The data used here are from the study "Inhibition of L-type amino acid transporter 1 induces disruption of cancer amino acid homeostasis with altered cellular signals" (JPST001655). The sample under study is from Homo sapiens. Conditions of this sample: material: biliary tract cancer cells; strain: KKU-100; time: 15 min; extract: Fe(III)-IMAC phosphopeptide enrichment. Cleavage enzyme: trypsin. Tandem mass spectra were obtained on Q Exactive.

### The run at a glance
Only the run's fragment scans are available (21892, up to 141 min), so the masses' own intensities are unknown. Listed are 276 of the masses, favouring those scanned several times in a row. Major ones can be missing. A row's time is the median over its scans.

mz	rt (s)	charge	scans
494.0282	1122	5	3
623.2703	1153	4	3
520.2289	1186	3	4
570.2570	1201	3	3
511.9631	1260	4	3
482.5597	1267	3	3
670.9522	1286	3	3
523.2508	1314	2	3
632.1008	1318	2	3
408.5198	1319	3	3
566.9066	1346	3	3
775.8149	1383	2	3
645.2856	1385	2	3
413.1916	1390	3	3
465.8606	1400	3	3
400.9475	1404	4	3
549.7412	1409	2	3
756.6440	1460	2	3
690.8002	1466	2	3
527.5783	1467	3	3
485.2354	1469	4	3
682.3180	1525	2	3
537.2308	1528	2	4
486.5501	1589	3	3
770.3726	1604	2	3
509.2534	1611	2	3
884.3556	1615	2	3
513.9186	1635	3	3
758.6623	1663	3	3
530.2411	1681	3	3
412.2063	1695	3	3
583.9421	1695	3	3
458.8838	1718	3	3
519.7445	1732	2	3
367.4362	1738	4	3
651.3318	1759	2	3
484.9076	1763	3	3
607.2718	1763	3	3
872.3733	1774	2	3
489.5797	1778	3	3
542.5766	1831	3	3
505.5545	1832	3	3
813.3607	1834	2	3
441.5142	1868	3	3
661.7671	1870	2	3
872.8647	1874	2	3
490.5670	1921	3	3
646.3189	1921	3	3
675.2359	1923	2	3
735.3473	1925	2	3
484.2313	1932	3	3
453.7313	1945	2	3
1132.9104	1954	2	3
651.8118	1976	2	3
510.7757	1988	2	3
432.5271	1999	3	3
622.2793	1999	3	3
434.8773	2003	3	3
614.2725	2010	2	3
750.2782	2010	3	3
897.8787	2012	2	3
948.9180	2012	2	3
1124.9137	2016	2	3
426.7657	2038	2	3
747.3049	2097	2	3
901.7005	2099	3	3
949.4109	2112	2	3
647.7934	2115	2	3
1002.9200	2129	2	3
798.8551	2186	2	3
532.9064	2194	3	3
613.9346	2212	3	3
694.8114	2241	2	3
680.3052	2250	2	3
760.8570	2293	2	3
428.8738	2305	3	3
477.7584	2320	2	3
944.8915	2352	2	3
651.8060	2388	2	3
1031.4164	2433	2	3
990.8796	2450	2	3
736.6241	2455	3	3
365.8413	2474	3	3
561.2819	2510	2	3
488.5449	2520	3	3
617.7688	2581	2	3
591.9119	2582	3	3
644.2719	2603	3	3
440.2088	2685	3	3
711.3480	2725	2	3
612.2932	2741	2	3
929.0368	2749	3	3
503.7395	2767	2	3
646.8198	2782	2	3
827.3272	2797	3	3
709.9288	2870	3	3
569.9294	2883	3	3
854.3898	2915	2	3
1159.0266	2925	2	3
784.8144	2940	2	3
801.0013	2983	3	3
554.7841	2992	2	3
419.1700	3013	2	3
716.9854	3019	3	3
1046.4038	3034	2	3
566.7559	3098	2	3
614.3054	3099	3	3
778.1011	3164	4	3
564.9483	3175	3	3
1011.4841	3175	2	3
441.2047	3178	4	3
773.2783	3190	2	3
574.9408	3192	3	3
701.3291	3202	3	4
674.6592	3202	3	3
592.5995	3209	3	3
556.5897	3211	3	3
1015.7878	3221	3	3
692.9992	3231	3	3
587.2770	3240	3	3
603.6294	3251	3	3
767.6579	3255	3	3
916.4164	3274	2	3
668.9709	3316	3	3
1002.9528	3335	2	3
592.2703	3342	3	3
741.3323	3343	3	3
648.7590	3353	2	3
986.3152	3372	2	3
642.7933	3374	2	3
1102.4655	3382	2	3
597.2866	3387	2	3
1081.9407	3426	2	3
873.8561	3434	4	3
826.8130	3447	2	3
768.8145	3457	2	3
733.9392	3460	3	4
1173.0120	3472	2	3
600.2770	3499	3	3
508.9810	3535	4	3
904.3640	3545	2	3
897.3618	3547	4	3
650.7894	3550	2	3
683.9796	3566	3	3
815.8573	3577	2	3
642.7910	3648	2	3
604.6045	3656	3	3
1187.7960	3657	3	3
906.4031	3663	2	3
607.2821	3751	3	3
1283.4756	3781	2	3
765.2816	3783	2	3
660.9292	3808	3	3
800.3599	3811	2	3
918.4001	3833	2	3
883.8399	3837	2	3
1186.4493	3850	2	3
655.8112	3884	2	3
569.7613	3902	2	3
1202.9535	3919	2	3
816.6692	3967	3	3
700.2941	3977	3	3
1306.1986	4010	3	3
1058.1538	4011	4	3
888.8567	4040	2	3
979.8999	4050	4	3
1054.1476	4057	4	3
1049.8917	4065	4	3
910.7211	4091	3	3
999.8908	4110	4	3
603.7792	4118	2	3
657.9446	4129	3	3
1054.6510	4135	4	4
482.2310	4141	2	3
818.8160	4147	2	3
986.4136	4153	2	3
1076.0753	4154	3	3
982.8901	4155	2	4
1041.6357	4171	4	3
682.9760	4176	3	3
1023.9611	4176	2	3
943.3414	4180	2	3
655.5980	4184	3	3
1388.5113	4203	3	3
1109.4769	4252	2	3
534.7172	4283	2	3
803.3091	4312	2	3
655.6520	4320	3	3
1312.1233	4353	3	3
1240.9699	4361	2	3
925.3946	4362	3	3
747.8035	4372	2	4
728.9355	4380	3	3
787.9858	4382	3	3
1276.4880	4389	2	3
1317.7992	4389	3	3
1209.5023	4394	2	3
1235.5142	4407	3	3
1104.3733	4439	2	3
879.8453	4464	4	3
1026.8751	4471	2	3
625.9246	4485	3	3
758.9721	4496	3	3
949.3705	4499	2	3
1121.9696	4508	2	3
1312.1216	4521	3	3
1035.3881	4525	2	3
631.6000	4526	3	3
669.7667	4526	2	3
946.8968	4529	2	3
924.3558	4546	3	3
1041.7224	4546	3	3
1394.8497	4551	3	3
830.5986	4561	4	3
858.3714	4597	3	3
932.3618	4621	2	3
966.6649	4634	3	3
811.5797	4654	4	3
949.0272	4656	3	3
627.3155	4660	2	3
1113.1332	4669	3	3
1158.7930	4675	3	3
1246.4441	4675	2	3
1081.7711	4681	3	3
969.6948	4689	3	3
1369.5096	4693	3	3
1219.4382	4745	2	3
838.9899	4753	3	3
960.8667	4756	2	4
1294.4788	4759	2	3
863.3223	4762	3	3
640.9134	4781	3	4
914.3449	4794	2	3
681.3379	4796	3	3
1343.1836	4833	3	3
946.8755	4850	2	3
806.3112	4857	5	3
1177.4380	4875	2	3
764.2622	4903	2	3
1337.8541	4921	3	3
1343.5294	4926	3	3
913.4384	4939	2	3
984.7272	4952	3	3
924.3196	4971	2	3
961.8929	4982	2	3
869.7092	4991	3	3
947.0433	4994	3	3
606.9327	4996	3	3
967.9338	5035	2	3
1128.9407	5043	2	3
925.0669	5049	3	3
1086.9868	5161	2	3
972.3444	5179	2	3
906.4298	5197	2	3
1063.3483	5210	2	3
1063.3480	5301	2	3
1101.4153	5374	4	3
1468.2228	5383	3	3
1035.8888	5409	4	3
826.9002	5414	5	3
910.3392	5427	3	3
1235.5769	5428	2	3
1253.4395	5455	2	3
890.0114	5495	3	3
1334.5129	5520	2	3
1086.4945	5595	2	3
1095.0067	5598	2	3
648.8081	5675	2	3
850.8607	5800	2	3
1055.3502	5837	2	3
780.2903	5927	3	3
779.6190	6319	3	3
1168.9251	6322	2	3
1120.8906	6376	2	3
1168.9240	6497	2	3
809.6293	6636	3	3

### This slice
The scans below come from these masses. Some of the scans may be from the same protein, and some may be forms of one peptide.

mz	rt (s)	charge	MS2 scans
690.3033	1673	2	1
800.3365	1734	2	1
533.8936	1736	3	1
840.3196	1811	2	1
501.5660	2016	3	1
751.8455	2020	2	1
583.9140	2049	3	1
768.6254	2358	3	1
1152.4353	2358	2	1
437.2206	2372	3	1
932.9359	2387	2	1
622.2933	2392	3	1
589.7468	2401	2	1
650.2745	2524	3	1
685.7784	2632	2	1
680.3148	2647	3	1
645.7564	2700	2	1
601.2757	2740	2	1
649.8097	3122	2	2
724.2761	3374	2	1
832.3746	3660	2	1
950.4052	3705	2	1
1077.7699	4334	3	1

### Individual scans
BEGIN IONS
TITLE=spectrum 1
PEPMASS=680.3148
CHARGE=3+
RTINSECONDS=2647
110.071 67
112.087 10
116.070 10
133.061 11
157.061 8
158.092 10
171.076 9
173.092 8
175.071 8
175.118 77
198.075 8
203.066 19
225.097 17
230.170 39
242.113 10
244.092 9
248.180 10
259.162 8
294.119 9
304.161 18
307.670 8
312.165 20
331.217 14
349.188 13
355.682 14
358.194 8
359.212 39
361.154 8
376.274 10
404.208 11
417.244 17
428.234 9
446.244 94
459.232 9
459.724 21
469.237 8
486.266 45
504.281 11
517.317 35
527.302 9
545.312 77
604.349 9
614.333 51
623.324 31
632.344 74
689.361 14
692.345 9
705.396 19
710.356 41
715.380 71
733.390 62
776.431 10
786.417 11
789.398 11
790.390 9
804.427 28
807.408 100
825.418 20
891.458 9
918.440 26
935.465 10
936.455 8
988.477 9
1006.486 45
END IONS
Ion assignments: 175.118 (y1), 304.161 (y2), 417.244 (y3), 361.154 (y5++), 359.212 (b1), 446.244 (b2), 545.312 (b3), 632.344 (b4), 733.390 (b5), 804.427 (b6), 891.458 (b7), 1006.486 (b8), 158.092 (y1-NH3), 486.266 (y4-H3PO4), 623.324 (y5-H3PO4), 312.165 (y5-H3PO4++), 710.356 (y6-H3PO4), 355.682 (y6-H3PO4++), 807.408 (y7-H3PO4), 404.208 (y7-H3PO4++), 935.465 (y8-H3PO4), 428.234 (b2-H2O), 527.302 (b3-H2O), 614.333 (b4-H2O), 715.380 (b5-H2O), 786.417 (b6-H2O), 988.477 (b8-H2O), 331.217 (a1), 517.317 (a3), 604.349 (a4), 705.396 (a5), 776.431 (a6), 173.092 (int TA), 175.071 (int SD-CO), 203.066 (int SD), 225.097 (int SH), 244.092 (int DQ), 110.071 (H immonium), 112.087 (R-NH3 immonium), 230.170 (tag ion)
Interpretation: (tmt)-ESVSTASDQPSHS(ph)LER
Chance of being right: 99%

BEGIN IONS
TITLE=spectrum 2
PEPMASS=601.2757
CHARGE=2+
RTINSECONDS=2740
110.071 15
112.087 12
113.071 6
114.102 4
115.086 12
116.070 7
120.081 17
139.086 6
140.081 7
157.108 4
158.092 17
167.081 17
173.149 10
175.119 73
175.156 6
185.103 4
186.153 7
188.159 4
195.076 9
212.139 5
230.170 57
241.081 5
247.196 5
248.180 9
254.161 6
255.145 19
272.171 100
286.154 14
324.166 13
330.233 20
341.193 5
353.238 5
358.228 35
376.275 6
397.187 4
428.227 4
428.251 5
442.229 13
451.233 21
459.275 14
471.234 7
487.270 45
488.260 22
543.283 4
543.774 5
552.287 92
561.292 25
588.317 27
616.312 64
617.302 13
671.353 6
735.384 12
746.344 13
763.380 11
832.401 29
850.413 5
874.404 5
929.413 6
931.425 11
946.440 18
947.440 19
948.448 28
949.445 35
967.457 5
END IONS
Ion assignments: 175.119 (y1), 272.171 (y2), 358.228 (b1), 487.270 (b2), 616.312 (b3), 763.380 (b4), 157.108 (y1-H2O), 158.092 (y1-NH3), 254.161 (y2-H2O), 255.145 (y2-NH3), 341.193 (y3-H3PO4), 488.260 (y4-H3PO4), 617.302 (y5-H3PO4), 832.401 (b5-H3PO4), 330.233 (a1), 459.275 (a2), 588.317 (a3), 735.384 (a4), 552.287 (p-H3PO4++), 112.087 (R-NH3 immonium), 120.081 (F immonium), 230.170 (tag ion)
Interpretation: (tmt)-QEEFS(ph)PR
Chance of being right: 99%

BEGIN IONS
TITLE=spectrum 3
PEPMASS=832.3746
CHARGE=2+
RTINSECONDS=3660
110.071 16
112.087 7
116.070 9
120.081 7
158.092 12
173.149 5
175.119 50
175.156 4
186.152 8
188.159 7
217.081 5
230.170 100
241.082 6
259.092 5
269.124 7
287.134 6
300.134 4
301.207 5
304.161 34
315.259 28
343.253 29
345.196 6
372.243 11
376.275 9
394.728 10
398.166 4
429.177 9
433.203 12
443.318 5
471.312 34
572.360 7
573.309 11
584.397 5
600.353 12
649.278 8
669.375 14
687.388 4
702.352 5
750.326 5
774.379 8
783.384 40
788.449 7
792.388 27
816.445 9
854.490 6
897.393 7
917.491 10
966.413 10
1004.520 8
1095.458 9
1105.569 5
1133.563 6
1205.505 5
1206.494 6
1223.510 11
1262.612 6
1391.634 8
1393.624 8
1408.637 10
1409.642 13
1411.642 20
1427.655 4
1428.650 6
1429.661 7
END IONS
Ion assignments: 175.119 (y1), 304.161 (y2), 433.203 (y3), 649.278 (y5), 750.326 (y6), 897.393 (y7), 343.253 (b1), 471.312 (b2), 600.353 (b3), 158.092 (y1-NH3), 287.134 (y2-NH3), 966.413 (y8-H3PO4), 1095.458 (y9-H3PO4), 1223.510 (y10-H3PO4), 669.375 (b4-H3PO4), 816.445 (b5-H3PO4), 917.491 (b6-H3PO4), 1004.520 (b7-H3PO4), 1133.563 (b8-H3PO4), 1262.612 (b9-H3PO4), 315.259 (a1), 443.318 (a2), 572.360 (a3), 783.384 (p-H3PO4++), 217.081 (int SE), 241.082 (int EE-H2O), 259.092 (int EE), 112.087 (R-NH3 immonium), 120.081 (F immonium), 230.170 (tag ion)
Interpretation: (tmt)-IQES(ph)FTSEEER
Chance of being right: 95%

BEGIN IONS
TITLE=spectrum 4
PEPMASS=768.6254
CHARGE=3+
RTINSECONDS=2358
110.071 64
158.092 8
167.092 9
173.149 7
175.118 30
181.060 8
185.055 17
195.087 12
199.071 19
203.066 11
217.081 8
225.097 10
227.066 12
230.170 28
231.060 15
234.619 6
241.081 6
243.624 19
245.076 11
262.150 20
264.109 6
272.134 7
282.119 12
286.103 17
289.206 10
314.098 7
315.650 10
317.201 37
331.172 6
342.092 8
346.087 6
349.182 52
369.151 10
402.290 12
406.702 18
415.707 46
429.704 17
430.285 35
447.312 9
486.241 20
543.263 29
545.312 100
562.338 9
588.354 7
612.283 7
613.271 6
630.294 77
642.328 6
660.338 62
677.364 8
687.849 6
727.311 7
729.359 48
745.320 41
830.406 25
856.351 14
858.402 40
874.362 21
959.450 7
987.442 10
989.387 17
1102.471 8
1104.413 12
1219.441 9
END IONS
Ion assignments: 175.118 (y1), 262.150 (y2), 349.182 (y3), 486.241 (y4), 243.624 (y4++), 543.263 (y5), 272.134 (y5++), 630.294 (y6), 315.650 (y6++), 745.320 (y7), 874.362 (y8), 989.387 (y9), 1104.413 (y10), 1219.441 (y11), 317.201 (b1), 430.285 (b2), 545.312 (b3), 660.338 (b4), 158.092 (y1-NH3), 331.172 (y3-H2O), 234.619 (y4-H2O++), 612.283 (y6-H2O), 613.271 (y6-NH3), 727.311 (y7-H2O), 856.351 (y8-H2O), 642.328 (b4-H2O), 729.359 (b5-H3PO4), 858.402 (b6-H3PO4), 987.442 (b7-H3PO4), 1102.471 (b8-H3PO4), 289.206 (a1), 402.290 (a2), 167.092 (int GH-CO), 185.055 (int DS-H2O), 195.087 (int GH), 203.066 (int DS), 217.081 (int ED-CO), 225.097 (int HS), 227.066 (int ED-H2O), 231.060 (int DD), 245.076 (int ED), 264.109 (int SGH-H2O), 282.119 (int SGH), 346.087 (int DDD), 369.151 (int SGHS), 110.071 (H immonium), 230.170 (tag ion)
Interpretation: (tmt)-SLDDS(ph)EEDDDEDSGHSSR
Chance of being right: 99%

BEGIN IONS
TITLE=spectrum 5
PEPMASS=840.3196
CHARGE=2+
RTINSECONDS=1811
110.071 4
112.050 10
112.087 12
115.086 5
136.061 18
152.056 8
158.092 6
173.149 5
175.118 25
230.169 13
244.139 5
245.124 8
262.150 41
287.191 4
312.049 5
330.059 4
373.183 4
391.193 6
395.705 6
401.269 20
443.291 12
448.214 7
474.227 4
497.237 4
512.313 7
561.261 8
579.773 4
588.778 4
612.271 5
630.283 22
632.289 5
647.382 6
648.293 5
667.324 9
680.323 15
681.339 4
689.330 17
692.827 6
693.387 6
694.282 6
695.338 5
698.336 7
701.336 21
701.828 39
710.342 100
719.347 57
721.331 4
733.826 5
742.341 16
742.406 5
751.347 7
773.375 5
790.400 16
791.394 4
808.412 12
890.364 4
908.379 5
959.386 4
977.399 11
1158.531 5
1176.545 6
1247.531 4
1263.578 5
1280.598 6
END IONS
Ion assignments: 175.118 (y1), 262.150 (y2), 391.193 (y3), 287.191 (b1), 443.291 (b2), 158.092 (y1-NH3), 244.139 (y2-H2O), 245.124 (y2-NH3), 373.183 (y3-H2O), 474.227 (y4-CH4SO), 561.261 (y5-CH4SO), 694.282 (y6-H3PO4), 512.313 (b3-H3PO4), 790.400 (b5-H3PO4), 395.705 (b5-H3PO4++), 112.087 (R-NH3 immonium), 230.169 (tag ion)
Interpretation: (tmt)-GRS(ph)YDS(ph)SM(ox)ESR
Chance of being right: 45%
Not ruled out: (tmt)-GRSYDS(ph)S(ph)M(ox)ESR, probability 35%; (tmt)-GRS(ph)YDSS(ph)M(ox)ESR, probability 20%
Positional isomers that this scan does not fully resolve.

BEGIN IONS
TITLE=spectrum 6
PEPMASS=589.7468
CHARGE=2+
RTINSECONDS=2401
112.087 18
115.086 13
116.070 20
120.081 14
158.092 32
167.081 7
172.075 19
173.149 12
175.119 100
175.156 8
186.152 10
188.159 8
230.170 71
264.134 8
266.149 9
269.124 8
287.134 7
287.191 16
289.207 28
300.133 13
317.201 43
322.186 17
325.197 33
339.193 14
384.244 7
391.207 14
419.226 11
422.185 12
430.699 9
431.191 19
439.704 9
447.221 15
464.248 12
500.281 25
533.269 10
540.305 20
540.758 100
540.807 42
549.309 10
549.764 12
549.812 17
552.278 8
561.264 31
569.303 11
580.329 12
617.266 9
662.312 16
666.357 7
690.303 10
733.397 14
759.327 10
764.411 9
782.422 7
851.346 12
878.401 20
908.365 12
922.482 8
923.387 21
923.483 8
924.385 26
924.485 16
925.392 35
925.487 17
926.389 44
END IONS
Ion assignments: 175.119 (y1), 322.186 (y2), 287.191 (b1), 447.221 (b2), 561.264 (b3), 690.303 (b4), 158.092 (y1-NH3), 391.207 (y3-H3PO4), 759.327 (b5-H3PO4), 419.226 (a2), 533.269 (a3), 662.312 (a4), 540.758 (p-H3PO4++), 112.087 (R-NH3 immonium), 120.081 (F immonium), 230.170 (tag ion)
Interpretation: (tmt)-GC(cam)NES(ph)FR
Chance of being right: 99%

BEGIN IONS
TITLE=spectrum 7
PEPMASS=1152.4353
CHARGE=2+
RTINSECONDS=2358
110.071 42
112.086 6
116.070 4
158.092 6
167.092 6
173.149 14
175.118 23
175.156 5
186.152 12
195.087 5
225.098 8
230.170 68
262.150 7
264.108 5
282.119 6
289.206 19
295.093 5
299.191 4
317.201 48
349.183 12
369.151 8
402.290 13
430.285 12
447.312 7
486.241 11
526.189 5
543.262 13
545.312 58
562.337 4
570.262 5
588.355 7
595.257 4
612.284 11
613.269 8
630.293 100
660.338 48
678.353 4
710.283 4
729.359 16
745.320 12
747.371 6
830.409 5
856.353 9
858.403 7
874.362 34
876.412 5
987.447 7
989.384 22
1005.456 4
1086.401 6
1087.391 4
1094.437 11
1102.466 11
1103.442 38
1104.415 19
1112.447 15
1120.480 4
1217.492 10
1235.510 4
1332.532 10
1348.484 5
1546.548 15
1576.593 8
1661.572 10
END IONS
Same neutral mass as scan 4, in a different charge state and at about the same time. The peaks in common include that scan's y3, y4, y5, y6, y7, y8, y9 and y10.
Ion assignments: 175.118 (y1), 262.150 (y2), 349.183 (y3), 486.241 (y4), 543.262 (y5), 630.293 (y6), 745.320 (y7), 874.362 (y8), 989.384 (y9), 1104.415 (y10), 1348.484 (y12), 317.201 (b1), 430.285 (b2), 545.312 (b3), 660.338 (b4), 158.092 (y1-NH3), 612.284 (y6-H2O), 613.269 (y6-NH3), 856.353 (y8-H2O), 1086.401 (y10-H2O), 1087.391 (y10-NH3), 1546.548 (y14-H3PO4), 1661.572 (y15-H3PO4), 729.359 (b5-H3PO4), 858.403 (b6-H3PO4), 987.447 (b7-H3PO4), 1102.466 (b8-H3PO4), 1217.492 (b9-H3PO4), 1332.532 (b10-H3PO4), 1576.593 (b12-H3PO4), 289.206 (a1), 402.290 (a2), 1103.442 (p-H3PO4++), 167.092 (int GH-CO), 195.087 (int GH), 225.098 (int HS), 264.108 (int SGH-H2O), 282.119 (int SGH), 369.151 (int SGHS), 110.071 (H immonium), 112.086 (R-NH3 immonium), 230.170 (tag ion)
Interpretation: (tmt)-SLDDS(ph)EEDDDEDSGHSSR
Chance of being right: 99%

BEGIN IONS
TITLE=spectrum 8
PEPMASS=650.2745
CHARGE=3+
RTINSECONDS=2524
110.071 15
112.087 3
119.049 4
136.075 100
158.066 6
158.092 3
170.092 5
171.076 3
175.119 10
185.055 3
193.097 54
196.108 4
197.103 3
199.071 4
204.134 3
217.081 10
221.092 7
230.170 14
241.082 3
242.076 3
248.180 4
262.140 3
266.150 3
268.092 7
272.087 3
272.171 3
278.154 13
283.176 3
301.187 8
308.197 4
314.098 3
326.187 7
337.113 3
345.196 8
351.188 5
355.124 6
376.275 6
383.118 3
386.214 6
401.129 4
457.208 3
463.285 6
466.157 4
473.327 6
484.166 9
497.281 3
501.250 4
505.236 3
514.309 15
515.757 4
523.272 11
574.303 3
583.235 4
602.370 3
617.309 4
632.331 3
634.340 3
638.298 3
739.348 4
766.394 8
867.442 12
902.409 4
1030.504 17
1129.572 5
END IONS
Ion assignments: no assignments
Interpretation: no confident match

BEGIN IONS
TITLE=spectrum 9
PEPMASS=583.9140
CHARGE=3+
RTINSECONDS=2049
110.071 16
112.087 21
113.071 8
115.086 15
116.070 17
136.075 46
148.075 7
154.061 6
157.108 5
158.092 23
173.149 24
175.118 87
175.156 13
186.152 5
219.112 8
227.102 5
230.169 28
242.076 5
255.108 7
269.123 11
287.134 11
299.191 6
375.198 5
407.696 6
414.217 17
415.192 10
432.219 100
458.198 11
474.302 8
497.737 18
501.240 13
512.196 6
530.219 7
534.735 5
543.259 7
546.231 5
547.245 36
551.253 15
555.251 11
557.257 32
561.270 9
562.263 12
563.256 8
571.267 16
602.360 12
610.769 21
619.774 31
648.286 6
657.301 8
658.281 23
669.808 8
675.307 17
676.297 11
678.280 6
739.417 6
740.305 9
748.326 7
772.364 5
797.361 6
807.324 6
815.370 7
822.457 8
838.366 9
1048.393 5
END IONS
Ion assignments: 175.118 (y1), 375.198 (y3), 432.219 (y4), 547.245 (y5), 675.307 (y6), 561.270 (b3), 676.297 (b4), 157.108 (y1-H2O), 158.092 (y1-NH3), 287.134 (y2-NH3), 415.192 (y4-NH3), 530.219 (y5-NH3), 414.217 (b2-H2O), 543.259 (b3-H2O), 658.281 (b4-H2O), 815.370 (b5-NH3), 407.696 (b5-H2O++), 551.253 (p-H3PO4+++), 112.087 (R-NH3 immonium), 136.075 (Y immonium), 230.169 (tag ion)
Interpretation: (tmt)-SDEDRY(ph)QN(deam)GAER
Chance of being right: 55%
Not ruled out: none of these, probability 45%

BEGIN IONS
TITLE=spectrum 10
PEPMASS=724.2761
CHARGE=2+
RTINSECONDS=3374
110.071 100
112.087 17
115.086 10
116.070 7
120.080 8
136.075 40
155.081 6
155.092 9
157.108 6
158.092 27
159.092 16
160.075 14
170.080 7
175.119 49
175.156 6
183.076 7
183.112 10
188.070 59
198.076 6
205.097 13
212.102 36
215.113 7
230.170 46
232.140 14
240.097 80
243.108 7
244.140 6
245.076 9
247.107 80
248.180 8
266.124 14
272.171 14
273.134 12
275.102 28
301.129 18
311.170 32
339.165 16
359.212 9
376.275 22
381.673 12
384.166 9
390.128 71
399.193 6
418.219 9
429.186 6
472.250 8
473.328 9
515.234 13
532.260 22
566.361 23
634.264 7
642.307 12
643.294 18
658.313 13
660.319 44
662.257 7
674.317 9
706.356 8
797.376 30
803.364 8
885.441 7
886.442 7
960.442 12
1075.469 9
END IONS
Ion assignments: 175.119 (y1), 232.140 (y2), 418.219 (y3), 532.260 (y4), 660.319 (y5), 797.376 (y6), 399.193 (y6++), 960.442 (y7), 1075.469 (y8), 157.108 (y1-H2O), 158.092 (y1-NH3), 215.113 (y2-NH3), 515.234 (y4-NH3), 643.294 (y5-NH3), 275.102 (b2-H3PO4), 390.128 (b3-H3PO4), 243.108 (int QN), 266.124 (int HQ), 273.134 (int YH-CO), 301.129 (int YH), 429.186 (int YHQ), 110.071 (H immonium), 112.087 (R-NH3 immonium), 136.075 (Y immonium), 159.092 (W immonium)
Interpretation: (ac)-S(ph)YDYHQNWGR
Chance of being right: 99%

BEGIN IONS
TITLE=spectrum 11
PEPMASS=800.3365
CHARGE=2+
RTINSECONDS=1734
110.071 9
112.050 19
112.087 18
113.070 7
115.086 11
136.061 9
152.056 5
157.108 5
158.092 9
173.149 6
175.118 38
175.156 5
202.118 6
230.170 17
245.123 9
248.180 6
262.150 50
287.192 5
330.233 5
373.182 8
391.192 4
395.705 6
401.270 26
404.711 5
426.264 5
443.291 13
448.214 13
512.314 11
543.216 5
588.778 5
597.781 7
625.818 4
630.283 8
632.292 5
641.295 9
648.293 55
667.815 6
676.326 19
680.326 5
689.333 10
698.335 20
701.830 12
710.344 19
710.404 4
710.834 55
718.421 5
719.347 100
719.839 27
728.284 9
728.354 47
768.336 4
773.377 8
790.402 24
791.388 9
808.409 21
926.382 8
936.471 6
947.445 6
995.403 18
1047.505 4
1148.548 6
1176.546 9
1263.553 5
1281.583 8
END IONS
Ion assignments: 175.118 (y1), 262.150 (y2), 391.192 (y3), 287.192 (b1), 443.291 (b2), 808.409 (b5), 404.711 (b5++), 157.108 (y1-H2O), 158.092 (y1-NH3), 245.123 (y2-NH3), 373.182 (y3-H2O), 426.264 (b2-NH3), 512.314 (b3-H2O), 790.402 (b5-H2O), 791.388 (b5-NH3), 395.705 (b5-H2O++), 768.336 (p-CH4SO++), 112.087 (R-NH3 immonium), 230.170 (tag ion)
Interpretation: (tmt)-GRSYDS(ph)SM(ox)ESR
Chance of being right: 55%
Not ruled out: (tmt)-GRSYDSS(ph)M(ox)ESR, probability 40%
Positional isomers that this scan does not fully resolve.

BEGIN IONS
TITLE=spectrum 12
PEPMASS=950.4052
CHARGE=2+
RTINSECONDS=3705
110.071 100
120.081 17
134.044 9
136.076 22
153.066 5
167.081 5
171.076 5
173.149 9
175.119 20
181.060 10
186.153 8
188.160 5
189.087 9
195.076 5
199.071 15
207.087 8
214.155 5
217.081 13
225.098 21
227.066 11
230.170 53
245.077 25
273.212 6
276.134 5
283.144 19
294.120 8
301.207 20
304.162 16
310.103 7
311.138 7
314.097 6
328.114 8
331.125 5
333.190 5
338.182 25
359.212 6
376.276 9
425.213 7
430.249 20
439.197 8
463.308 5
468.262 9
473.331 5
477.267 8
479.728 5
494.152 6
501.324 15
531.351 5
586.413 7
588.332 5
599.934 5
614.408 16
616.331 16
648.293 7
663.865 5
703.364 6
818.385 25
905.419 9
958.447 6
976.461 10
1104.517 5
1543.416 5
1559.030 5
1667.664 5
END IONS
Ion assignments: 301.207 (b1), 430.249 (b2), 616.331 (b3), 703.364 (b4), 818.385 (b5), 905.419 (b6), 976.461 (b7), 1104.517 (b8), 338.182 (y3-H3PO4), 425.213 (y4-H3PO4), 958.447 (b7-H2O), 273.212 (a1), 588.332 (a3), 110.071 (H immonium), 230.170 (tag ion)
Interpretation: (tmt)-AEWSDSAQGSESHS(ph)L
Chance of being right: 75%
Not ruled out: (tmt)-AEWSDSAQGSES(ph)HSL, probability 20%
Positional isomers that this scan does not fully resolve.

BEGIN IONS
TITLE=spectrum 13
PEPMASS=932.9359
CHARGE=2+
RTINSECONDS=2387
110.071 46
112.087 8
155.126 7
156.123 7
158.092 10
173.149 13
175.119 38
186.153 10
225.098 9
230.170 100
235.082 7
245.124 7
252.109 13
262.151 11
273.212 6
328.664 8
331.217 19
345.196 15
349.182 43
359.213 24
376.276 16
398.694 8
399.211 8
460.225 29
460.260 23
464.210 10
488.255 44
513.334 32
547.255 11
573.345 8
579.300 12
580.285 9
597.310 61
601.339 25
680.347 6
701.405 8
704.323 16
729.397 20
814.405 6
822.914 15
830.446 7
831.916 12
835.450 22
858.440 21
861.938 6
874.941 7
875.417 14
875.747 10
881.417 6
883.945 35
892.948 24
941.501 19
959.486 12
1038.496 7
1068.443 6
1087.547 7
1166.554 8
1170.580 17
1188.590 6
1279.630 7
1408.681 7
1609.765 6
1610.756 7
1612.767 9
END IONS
Ion assignments: 175.119 (y1), 262.151 (y2), 399.211 (y3), 597.310 (y5), 359.213 (b1), 488.255 (b2), 601.339 (b3), 729.397 (b4), 858.440 (b5), 959.486 (b6), 1087.547 (b7), 158.092 (y1-NH3), 245.124 (y2-NH3), 579.300 (y5-H2O), 580.285 (y5-NH3), 680.347 (y6-H3PO4), 1038.496 (y9-H3PO4), 1166.554 (y10-H3PO4), 1279.630 (y11-H3PO4), 1408.681 (y12-H3PO4), 1170.580 (b8-H3PO4), 331.217 (a1), 460.260 (a2), 573.345 (a3), 701.405 (a4), 830.446 (a5), 883.945 (p-H3PO4++), 225.098 (int HS), 110.071 (H immonium), 112.087 (R-NH3 immonium), 230.170 (tag ion)
Interpretation: (tmt)-EEIQETQT(ph)PTHSR
Chance of being right: 98%

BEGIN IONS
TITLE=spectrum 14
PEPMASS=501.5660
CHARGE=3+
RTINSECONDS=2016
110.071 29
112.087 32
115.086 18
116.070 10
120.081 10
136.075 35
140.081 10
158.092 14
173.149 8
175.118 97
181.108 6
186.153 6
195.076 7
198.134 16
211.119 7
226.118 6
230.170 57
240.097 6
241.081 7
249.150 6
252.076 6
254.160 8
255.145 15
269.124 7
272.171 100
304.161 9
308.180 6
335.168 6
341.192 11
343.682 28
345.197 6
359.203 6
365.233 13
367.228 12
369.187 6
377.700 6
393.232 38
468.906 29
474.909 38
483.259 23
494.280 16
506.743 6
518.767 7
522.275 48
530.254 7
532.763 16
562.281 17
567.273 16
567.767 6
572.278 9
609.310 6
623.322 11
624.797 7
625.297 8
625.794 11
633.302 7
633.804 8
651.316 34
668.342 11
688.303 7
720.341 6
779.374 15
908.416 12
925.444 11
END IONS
Ion assignments: 175.118 (y1), 272.171 (y2), 393.232 (b1), 522.275 (b2), 651.316 (b3), 779.374 (b4), 908.416 (b5), 532.763 (b6++), 158.092 (y1-NH3), 254.160 (y2-H2O), 255.145 (y2-NH3), 341.192 (y3-H3PO4), 249.150 (y4-H3PO4++), 377.700 (y6-H3PO4++), 506.743 (y8-H3PO4++), 633.302 (b3-H2O), 567.273 (b7-H3PO4++), 365.233 (a1), 494.280 (a2), 623.322 (a3), 468.906 (p-H3PO4+++), 112.087 (R-NH3 immonium), 136.075 (Y immonium), 230.170 (tag ion)
Interpretation: (tmt)-YEEQERS(ph)PR
Chance of being right: 99%

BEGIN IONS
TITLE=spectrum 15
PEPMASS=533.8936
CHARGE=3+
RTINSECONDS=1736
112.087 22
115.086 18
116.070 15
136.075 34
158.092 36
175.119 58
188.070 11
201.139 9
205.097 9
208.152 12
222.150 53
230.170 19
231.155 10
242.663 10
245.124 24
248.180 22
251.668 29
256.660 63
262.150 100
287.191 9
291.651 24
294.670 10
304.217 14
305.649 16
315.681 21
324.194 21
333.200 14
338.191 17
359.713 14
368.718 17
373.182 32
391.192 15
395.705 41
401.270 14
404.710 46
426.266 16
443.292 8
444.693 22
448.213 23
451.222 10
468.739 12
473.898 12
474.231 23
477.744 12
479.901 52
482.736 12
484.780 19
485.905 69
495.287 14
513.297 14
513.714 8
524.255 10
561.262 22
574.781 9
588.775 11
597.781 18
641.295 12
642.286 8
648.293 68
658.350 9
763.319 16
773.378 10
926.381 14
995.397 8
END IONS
Ion assignments: 175.119 (y1), 262.150 (y2), 391.192 (y3), 287.191 (b1), 443.292 (b2), 222.150 (b2++), 305.649 (b3++), 444.693 (b5++), 158.092 (y1-NH3), 245.124 (y2-NH3), 373.182 (y3-H2O), 474.231 (y4-CH4SO), 561.262 (y5-CH4SO), 648.293 (y6-CH4SO), 763.319 (y7-CH4SO), 926.381 (y8-CH4SO), 426.266 (b2-NH3), 256.660 (b3-H3PO4++), 338.191 (b4-H3PO4++), 395.705 (b5-H3PO4++), 482.736 (b7-H3PO4++), 112.087 (R-NH3 immonium), 136.075 (Y immonium), 230.170 (tag ion)
Interpretation: (tmt)-GRS(ph)YDSSM(ox)ESR
Chance of being right: 98%

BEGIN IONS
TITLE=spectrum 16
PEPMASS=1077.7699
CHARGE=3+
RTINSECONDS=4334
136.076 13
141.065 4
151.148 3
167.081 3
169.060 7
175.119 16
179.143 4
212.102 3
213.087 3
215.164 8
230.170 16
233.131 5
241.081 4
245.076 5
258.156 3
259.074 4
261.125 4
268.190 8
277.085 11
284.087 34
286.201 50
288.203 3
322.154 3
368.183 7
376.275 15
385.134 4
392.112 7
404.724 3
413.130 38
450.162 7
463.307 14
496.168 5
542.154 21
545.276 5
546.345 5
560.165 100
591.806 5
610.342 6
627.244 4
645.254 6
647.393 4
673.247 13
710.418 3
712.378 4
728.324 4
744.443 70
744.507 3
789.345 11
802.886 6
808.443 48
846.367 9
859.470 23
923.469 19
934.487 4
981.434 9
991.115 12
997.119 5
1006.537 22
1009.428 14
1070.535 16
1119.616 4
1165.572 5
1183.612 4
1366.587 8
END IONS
Ion assignments: 175.119 (y1), 322.154 (y2), 212.102 (y3++), 545.276 (b3), 789.345 (b5), 846.367 (b6), 1009.428 (b7), 1366.587 (b10), 258.156 (y2-CH4SO), 981.434 (a7), 136.076 (Y immonium), 230.170 (tag ion)
Interpretation: (tmt)-GEEEDGYIEDC(cam)Y(ph)VPQRS(ph)IYDTM(ox)R with an M+1 precursor
Chance of being right: 20%
Not ruled out: (tmt)-GEEEDGYIEDC(cam)YVPQRSIY(ph)DT(ph)M(ox)R with an M+1 precursor, probability 20%; (tmt)-GEEEDGYIEDC(cam)YVPQRS(ph)IY(ph)DTM(ox)R with an M+1 precursor, probability 15%; (tmt)-GEEEDGYIEDC(cam)Y(ph)VPQRSIYDT(ph)M(ox)R with an M+1 precursor, probability 15%; none of these, probability 30%
Positional isomers that this scan does not fully resolve.

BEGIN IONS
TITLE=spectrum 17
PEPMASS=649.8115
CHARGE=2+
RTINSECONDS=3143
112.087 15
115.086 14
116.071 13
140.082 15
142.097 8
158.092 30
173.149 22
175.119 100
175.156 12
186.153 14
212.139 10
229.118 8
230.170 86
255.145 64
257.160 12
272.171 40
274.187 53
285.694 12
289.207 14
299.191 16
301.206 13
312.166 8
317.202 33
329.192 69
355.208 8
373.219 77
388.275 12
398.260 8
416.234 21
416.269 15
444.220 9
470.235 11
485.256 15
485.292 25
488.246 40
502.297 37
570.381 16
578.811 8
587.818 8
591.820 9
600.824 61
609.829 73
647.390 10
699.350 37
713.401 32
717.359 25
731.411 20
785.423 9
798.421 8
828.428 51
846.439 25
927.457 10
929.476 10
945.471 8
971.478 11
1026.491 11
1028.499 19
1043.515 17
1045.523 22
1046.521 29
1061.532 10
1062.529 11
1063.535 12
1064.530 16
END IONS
Ion assignments: 175.119 (y1), 274.187 (y2), 502.297 (y4), 301.206 (b1), 416.234 (b2), 158.092 (y1-NH3), 257.160 (y2-NH3), 485.256 (b3-H3PO4), 699.350 (b5-H3PO4), 798.421 (b6-H3PO4), 927.457 (b7-H3PO4), 600.824 (p-H3PO4++), 112.087 (R-NH3 immonium), 230.170 (tag ion)
Interpretation: (tmt)-ADS(ph)VDVEVR
Chance of being right: 99%

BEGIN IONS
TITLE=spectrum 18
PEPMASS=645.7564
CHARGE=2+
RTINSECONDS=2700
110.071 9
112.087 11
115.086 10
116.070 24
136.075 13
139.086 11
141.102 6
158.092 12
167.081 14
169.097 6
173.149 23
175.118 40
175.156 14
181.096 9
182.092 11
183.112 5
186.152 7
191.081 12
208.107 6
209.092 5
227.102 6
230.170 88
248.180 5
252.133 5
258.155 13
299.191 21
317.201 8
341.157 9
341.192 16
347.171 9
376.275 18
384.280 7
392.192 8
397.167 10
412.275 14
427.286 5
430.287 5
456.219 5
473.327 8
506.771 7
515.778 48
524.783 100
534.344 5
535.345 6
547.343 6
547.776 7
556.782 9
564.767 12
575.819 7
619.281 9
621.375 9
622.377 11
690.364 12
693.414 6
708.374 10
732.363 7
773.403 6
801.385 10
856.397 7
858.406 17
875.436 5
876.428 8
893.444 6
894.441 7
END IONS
Ion assignments: 175.118 (y1), 397.167 (b1), 158.092 (y1-NH3), 258.155 (y2-CH4SO), 412.275 (b2-H3PO4), 690.364 (b4-H3PO4), 112.087 (R-NH3 immonium), 136.075 (Y immonium), 230.170 (tag ion)
Interpretation: (tmt)-S(ph)IYDT(ph)M(ox)R
Chance of being right: 70%
Not ruled out: (tmt)-S(ph)IY(ph)DTM(ox)R, probability 10%; (tmt)-SIY(ph)DT(ph)M(ox)R, probability 10%
Positional isomers that this scan does not fully resolve.

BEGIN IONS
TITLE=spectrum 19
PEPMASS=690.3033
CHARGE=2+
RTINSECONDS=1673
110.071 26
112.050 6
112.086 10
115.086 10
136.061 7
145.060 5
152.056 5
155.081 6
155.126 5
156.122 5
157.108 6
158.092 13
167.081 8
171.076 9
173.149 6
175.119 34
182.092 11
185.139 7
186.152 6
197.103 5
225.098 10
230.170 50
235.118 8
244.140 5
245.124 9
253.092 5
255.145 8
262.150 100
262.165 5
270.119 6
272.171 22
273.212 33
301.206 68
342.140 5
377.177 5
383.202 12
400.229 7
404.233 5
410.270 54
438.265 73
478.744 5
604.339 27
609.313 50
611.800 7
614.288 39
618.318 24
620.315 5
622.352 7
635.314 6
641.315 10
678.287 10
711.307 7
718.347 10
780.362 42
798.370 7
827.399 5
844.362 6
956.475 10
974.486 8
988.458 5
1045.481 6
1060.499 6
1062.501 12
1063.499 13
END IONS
Ion assignments: 175.119 (y1), 262.150 (y2), 377.177 (y3), 678.287 (y6), 301.206 (b1), 438.265 (b2), 157.108 (y1-H2O), 158.092 (y1-NH3), 244.140 (y2-H2O), 245.124 (y2-NH3), 614.288 (y6-CH4SO), 844.362 (y8-H3PO4), 604.339 (b4-H3PO4), 273.212 (a1), 410.270 (a2), 641.315 (p-H3PO4++), 155.081 (int PG), 235.118 (int HP), 110.071 (H immonium), 112.086 (R-NH3 immonium), 230.170 (tag ion)
Interpretation: (tmt)-AHPS(ph)PGM(ox)DSR
Chance of being right: 99%

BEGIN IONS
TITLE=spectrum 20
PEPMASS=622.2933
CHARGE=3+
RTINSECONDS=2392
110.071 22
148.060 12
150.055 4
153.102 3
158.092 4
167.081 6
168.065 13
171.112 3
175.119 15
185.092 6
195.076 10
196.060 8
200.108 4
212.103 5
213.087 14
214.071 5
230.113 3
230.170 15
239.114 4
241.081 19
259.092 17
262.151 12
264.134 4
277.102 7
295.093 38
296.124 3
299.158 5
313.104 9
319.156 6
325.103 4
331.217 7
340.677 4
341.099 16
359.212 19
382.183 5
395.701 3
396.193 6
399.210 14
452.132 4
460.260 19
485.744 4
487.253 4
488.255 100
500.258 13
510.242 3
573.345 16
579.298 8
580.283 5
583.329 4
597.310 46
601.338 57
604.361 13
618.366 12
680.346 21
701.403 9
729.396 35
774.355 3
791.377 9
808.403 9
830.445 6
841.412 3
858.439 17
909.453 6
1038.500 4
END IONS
Same neutral mass as scan 13, in a different charge state and at about the same time. Recurring here: scan 13's b2, b3, b4, b5, y1, y2, y3 and y5.
Ion assignments: 175.119 (y1), 262.151 (y2), 399.210 (y3), 200.108 (y3++), 500.258 (y4), 597.310 (y5), 299.158 (y5++), 359.212 (b1), 488.255 (b2), 601.338 (b3), 729.396 (b4), 858.439 (b5), 158.092 (y1-NH3), 382.183 (y3-NH3), 579.298 (y5-H2O), 580.283 (y5-NH3), 680.346 (y6-H3PO4), 340.677 (y6-H3PO4++), 808.403 (y7-H3PO4), 909.453 (y8-H3PO4), 1038.500 (y9-H3PO4), 583.329 (b3-H2O), 841.412 (b5-NH3), 331.217 (a1), 460.260 (a2), 573.345 (a3), 701.403 (a4), 830.445 (a5), 212.103 (int TQ-H2O), 230.113 (int TQ), 239.114 (int TH), 110.071 (H immonium), 230.170 (tag ion)
Interpretation: (tmt)-EEIQETQT(ph)PTHSR
Chance of being right: 99%

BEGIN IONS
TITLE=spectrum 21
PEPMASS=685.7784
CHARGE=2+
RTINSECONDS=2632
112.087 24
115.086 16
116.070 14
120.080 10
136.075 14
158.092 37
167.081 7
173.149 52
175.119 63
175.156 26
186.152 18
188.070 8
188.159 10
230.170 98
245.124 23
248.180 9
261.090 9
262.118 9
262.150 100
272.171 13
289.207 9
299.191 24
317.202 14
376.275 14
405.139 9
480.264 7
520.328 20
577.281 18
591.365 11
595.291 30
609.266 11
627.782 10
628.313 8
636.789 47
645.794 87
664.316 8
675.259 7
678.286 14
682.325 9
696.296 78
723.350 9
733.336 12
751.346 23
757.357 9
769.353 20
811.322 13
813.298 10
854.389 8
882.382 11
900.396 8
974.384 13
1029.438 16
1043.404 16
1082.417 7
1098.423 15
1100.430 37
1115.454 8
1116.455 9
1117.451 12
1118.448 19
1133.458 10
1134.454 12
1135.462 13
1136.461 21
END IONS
Ion assignments: 175.119 (y1), 262.150 (y2), 609.266 (y5), 696.296 (y6), 811.322 (y7), 974.384 (y8), 675.259 (b3), 158.092 (y1-NH3), 245.124 (y2-NH3), 678.286 (y6-H2O), 577.281 (b3-H3PO4), 664.316 (b4-H3PO4), 751.346 (b5-H3PO4), 882.382 (b6-H3PO4), 636.789 (p-H3PO4++), 112.087 (R-NH3 immonium), 136.075 (Y immonium), 230.170 (tag ion)
Interpretation: (tmt)-S(ph)YDSSMESR
Chance of being right: 95%

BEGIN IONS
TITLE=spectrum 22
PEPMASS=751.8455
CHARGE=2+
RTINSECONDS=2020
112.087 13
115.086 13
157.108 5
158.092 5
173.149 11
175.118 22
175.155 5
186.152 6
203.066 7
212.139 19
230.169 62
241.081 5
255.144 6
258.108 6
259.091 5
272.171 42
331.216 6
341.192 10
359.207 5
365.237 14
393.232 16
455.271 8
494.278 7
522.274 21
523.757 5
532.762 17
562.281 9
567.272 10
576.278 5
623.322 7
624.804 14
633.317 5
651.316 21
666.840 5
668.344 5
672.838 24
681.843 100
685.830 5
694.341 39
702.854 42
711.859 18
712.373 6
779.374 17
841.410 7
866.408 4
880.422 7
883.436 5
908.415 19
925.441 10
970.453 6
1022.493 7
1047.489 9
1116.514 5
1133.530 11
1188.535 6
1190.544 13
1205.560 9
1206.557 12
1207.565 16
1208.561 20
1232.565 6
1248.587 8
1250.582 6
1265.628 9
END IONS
Same neutral mass as scan 14, at another charge and at about the same time. Shared peaks include that scan's b1, b2, b3, b4, b5, b6++, y1 and y2.
Ion assignments: 175.118 (y1), 272.171 (y2), 393.232 (b1), 522.274 (b2), 651.316 (b3), 779.374 (b4), 908.415 (b5), 532.762 (b6++), 157.108 (y1-H2O), 158.092 (y1-NH3), 255.144 (y2-NH3), 341.192 (y3-H3PO4), 883.436 (y7-H3PO4), 1047.489 (b6-NH3), 523.757 (b6-H2O++), 1133.530 (b7-H3PO4), 567.272 (b7-H3PO4++), 365.237 (a1), 494.278 (a2), 623.322 (a3), 880.422 (a5), 702.854 (p-H3PO4++), 112.087 (R-NH3 immonium), 230.169 (tag ion)
Interpretation: (tmt)-YEEQERS(ph)PR
Chance of being right: 99%

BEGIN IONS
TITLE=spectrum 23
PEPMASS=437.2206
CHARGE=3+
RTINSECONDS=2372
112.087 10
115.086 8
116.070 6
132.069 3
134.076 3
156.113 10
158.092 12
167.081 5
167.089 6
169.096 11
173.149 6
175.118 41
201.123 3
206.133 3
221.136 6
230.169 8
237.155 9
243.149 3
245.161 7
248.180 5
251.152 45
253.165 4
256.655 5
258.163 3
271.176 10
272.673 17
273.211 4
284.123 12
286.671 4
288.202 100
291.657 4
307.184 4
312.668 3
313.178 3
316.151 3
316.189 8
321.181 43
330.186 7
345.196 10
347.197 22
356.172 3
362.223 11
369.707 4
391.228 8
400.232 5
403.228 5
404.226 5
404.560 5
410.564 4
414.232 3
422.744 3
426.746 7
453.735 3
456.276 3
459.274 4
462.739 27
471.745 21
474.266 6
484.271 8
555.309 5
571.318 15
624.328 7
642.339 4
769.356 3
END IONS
Ion assignments: 175.118 (y1), 288.202 (y2), 403.228 (y3), 474.266 (y4), 571.318 (y5), 345.196 (b1), 251.152 (b2++), 286.671 (b3++), 158.092 (y1-NH3), 271.176 (y2-NH3), 484.271 (b2-NH3), 555.309 (b3-NH3), 321.181 (b4-H3PO4++), 369.707 (b5-H3PO4++), 462.739 (b7-H3PO4++), 404.560 (p-H3PO4+++), 169.096 (int PA), 284.123 (int PAD), 112.087 (R-NH3 immonium), 230.169 (tag ion)
Interpretation: (tmt)-DRAS(ph)PADLR
Chance of being right: 99%

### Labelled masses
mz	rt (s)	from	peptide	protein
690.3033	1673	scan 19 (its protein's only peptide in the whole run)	(tmt)-AHPS(ph)PGM(ox)DSR	TENT4A (rests on one peptide)
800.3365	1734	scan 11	(tmt)-GRSYDS(ph)SM(ox)ESR (site uncertain)	CWC22
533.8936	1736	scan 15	(tmt)-GRS(ph)YDSSM(ox)ESR	CWC22
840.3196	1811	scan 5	(tmt)-GRS(ph)YDS(ph)SM(ox)ESR (site uncertain)	CWC22
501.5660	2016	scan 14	(tmt)-YEEQERS(ph)PR	CWC22
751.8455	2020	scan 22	(tmt)-YEEQERS(ph)PR	CWC22
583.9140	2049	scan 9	(tmt)-SDEDRY(ph)QN(deam)GAER (uncertain)	CWC22, if the peptide is right
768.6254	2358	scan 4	(tmt)-SLDDS(ph)EEDDDEDSGHSSR	PKD2
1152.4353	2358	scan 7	(tmt)-SLDDS(ph)EEDDDEDSGHSSR	PKD2
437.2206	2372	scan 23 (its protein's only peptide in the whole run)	(tmt)-DRAS(ph)PADLR	TRIM35 (rests on one peptide)
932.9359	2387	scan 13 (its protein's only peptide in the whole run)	(tmt)-EEIQETQT(ph)PTHSR	NIFK (rests on one peptide)
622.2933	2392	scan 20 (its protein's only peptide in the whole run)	(tmt)-EEIQETQT(ph)PTHSR	NIFK (rests on one peptide)
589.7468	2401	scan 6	(tmt)-GC(cam)NES(ph)FR	PARD3 (or a close relative)
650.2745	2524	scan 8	unassigned	-
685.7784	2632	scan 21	(tmt)-S(ph)YDSSMESR	CWC22
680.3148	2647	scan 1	(tmt)-ESVSTASDQPSHS(ph)LER	PARD3
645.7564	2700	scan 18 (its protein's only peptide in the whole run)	(tmt)-S(ph)IYDT(ph)M(ox)R (site uncertain)	MACF1 (rests on one peptide)
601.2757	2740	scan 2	(tmt)-QEEFS(ph)PR	NCOR1
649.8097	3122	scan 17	(tmt)-ADS(ph)VDVEVR	NCOR1
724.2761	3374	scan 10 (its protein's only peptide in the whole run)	(ac)-S(ph)YDYHQNWGR	DHX36 (rests on one peptide)
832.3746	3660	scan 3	(tmt)-IQES(ph)FTSEEER	PARD3
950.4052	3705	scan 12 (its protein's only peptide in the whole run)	(tmt)-AEWSDSAQGSESHS(ph)L (site uncertain)	HLA-E (rests on one peptide)
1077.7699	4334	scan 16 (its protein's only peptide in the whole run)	(tmt)-GEEEDGYIEDC(cam)Y(ph)VPQRS(ph)IYDTM(ox)R with an M+1 precursor (only a guess)	MACF1, if the peptide is right (rests on one peptide)

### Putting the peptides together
- Scans 1, 3 and 6: 3 peptides of Partitioning defective 3 homolog (PARD3, Q8TEW0). These scans cover residues 920-926, 961-976 and 1043-1053 of its 1356 residues. 1 of the peptides could also come from a close relative.
- Scans 2 and 17: 2 peptides of Nuclear receptor corepressor 1 (NCOR1, O75376). These scans cover residues 819-827 and 1107-1113 of its 2440 residues.
- Scans 5, 11, 14, 15, 21 and 22: 3 peptides of Pre-mRNA-splicing factor CWC22 homolog (CWC22, Q9HCG8). These scans cover residues 33-41 and 59-69 of its 908 residues. Scan 9 may belong here too.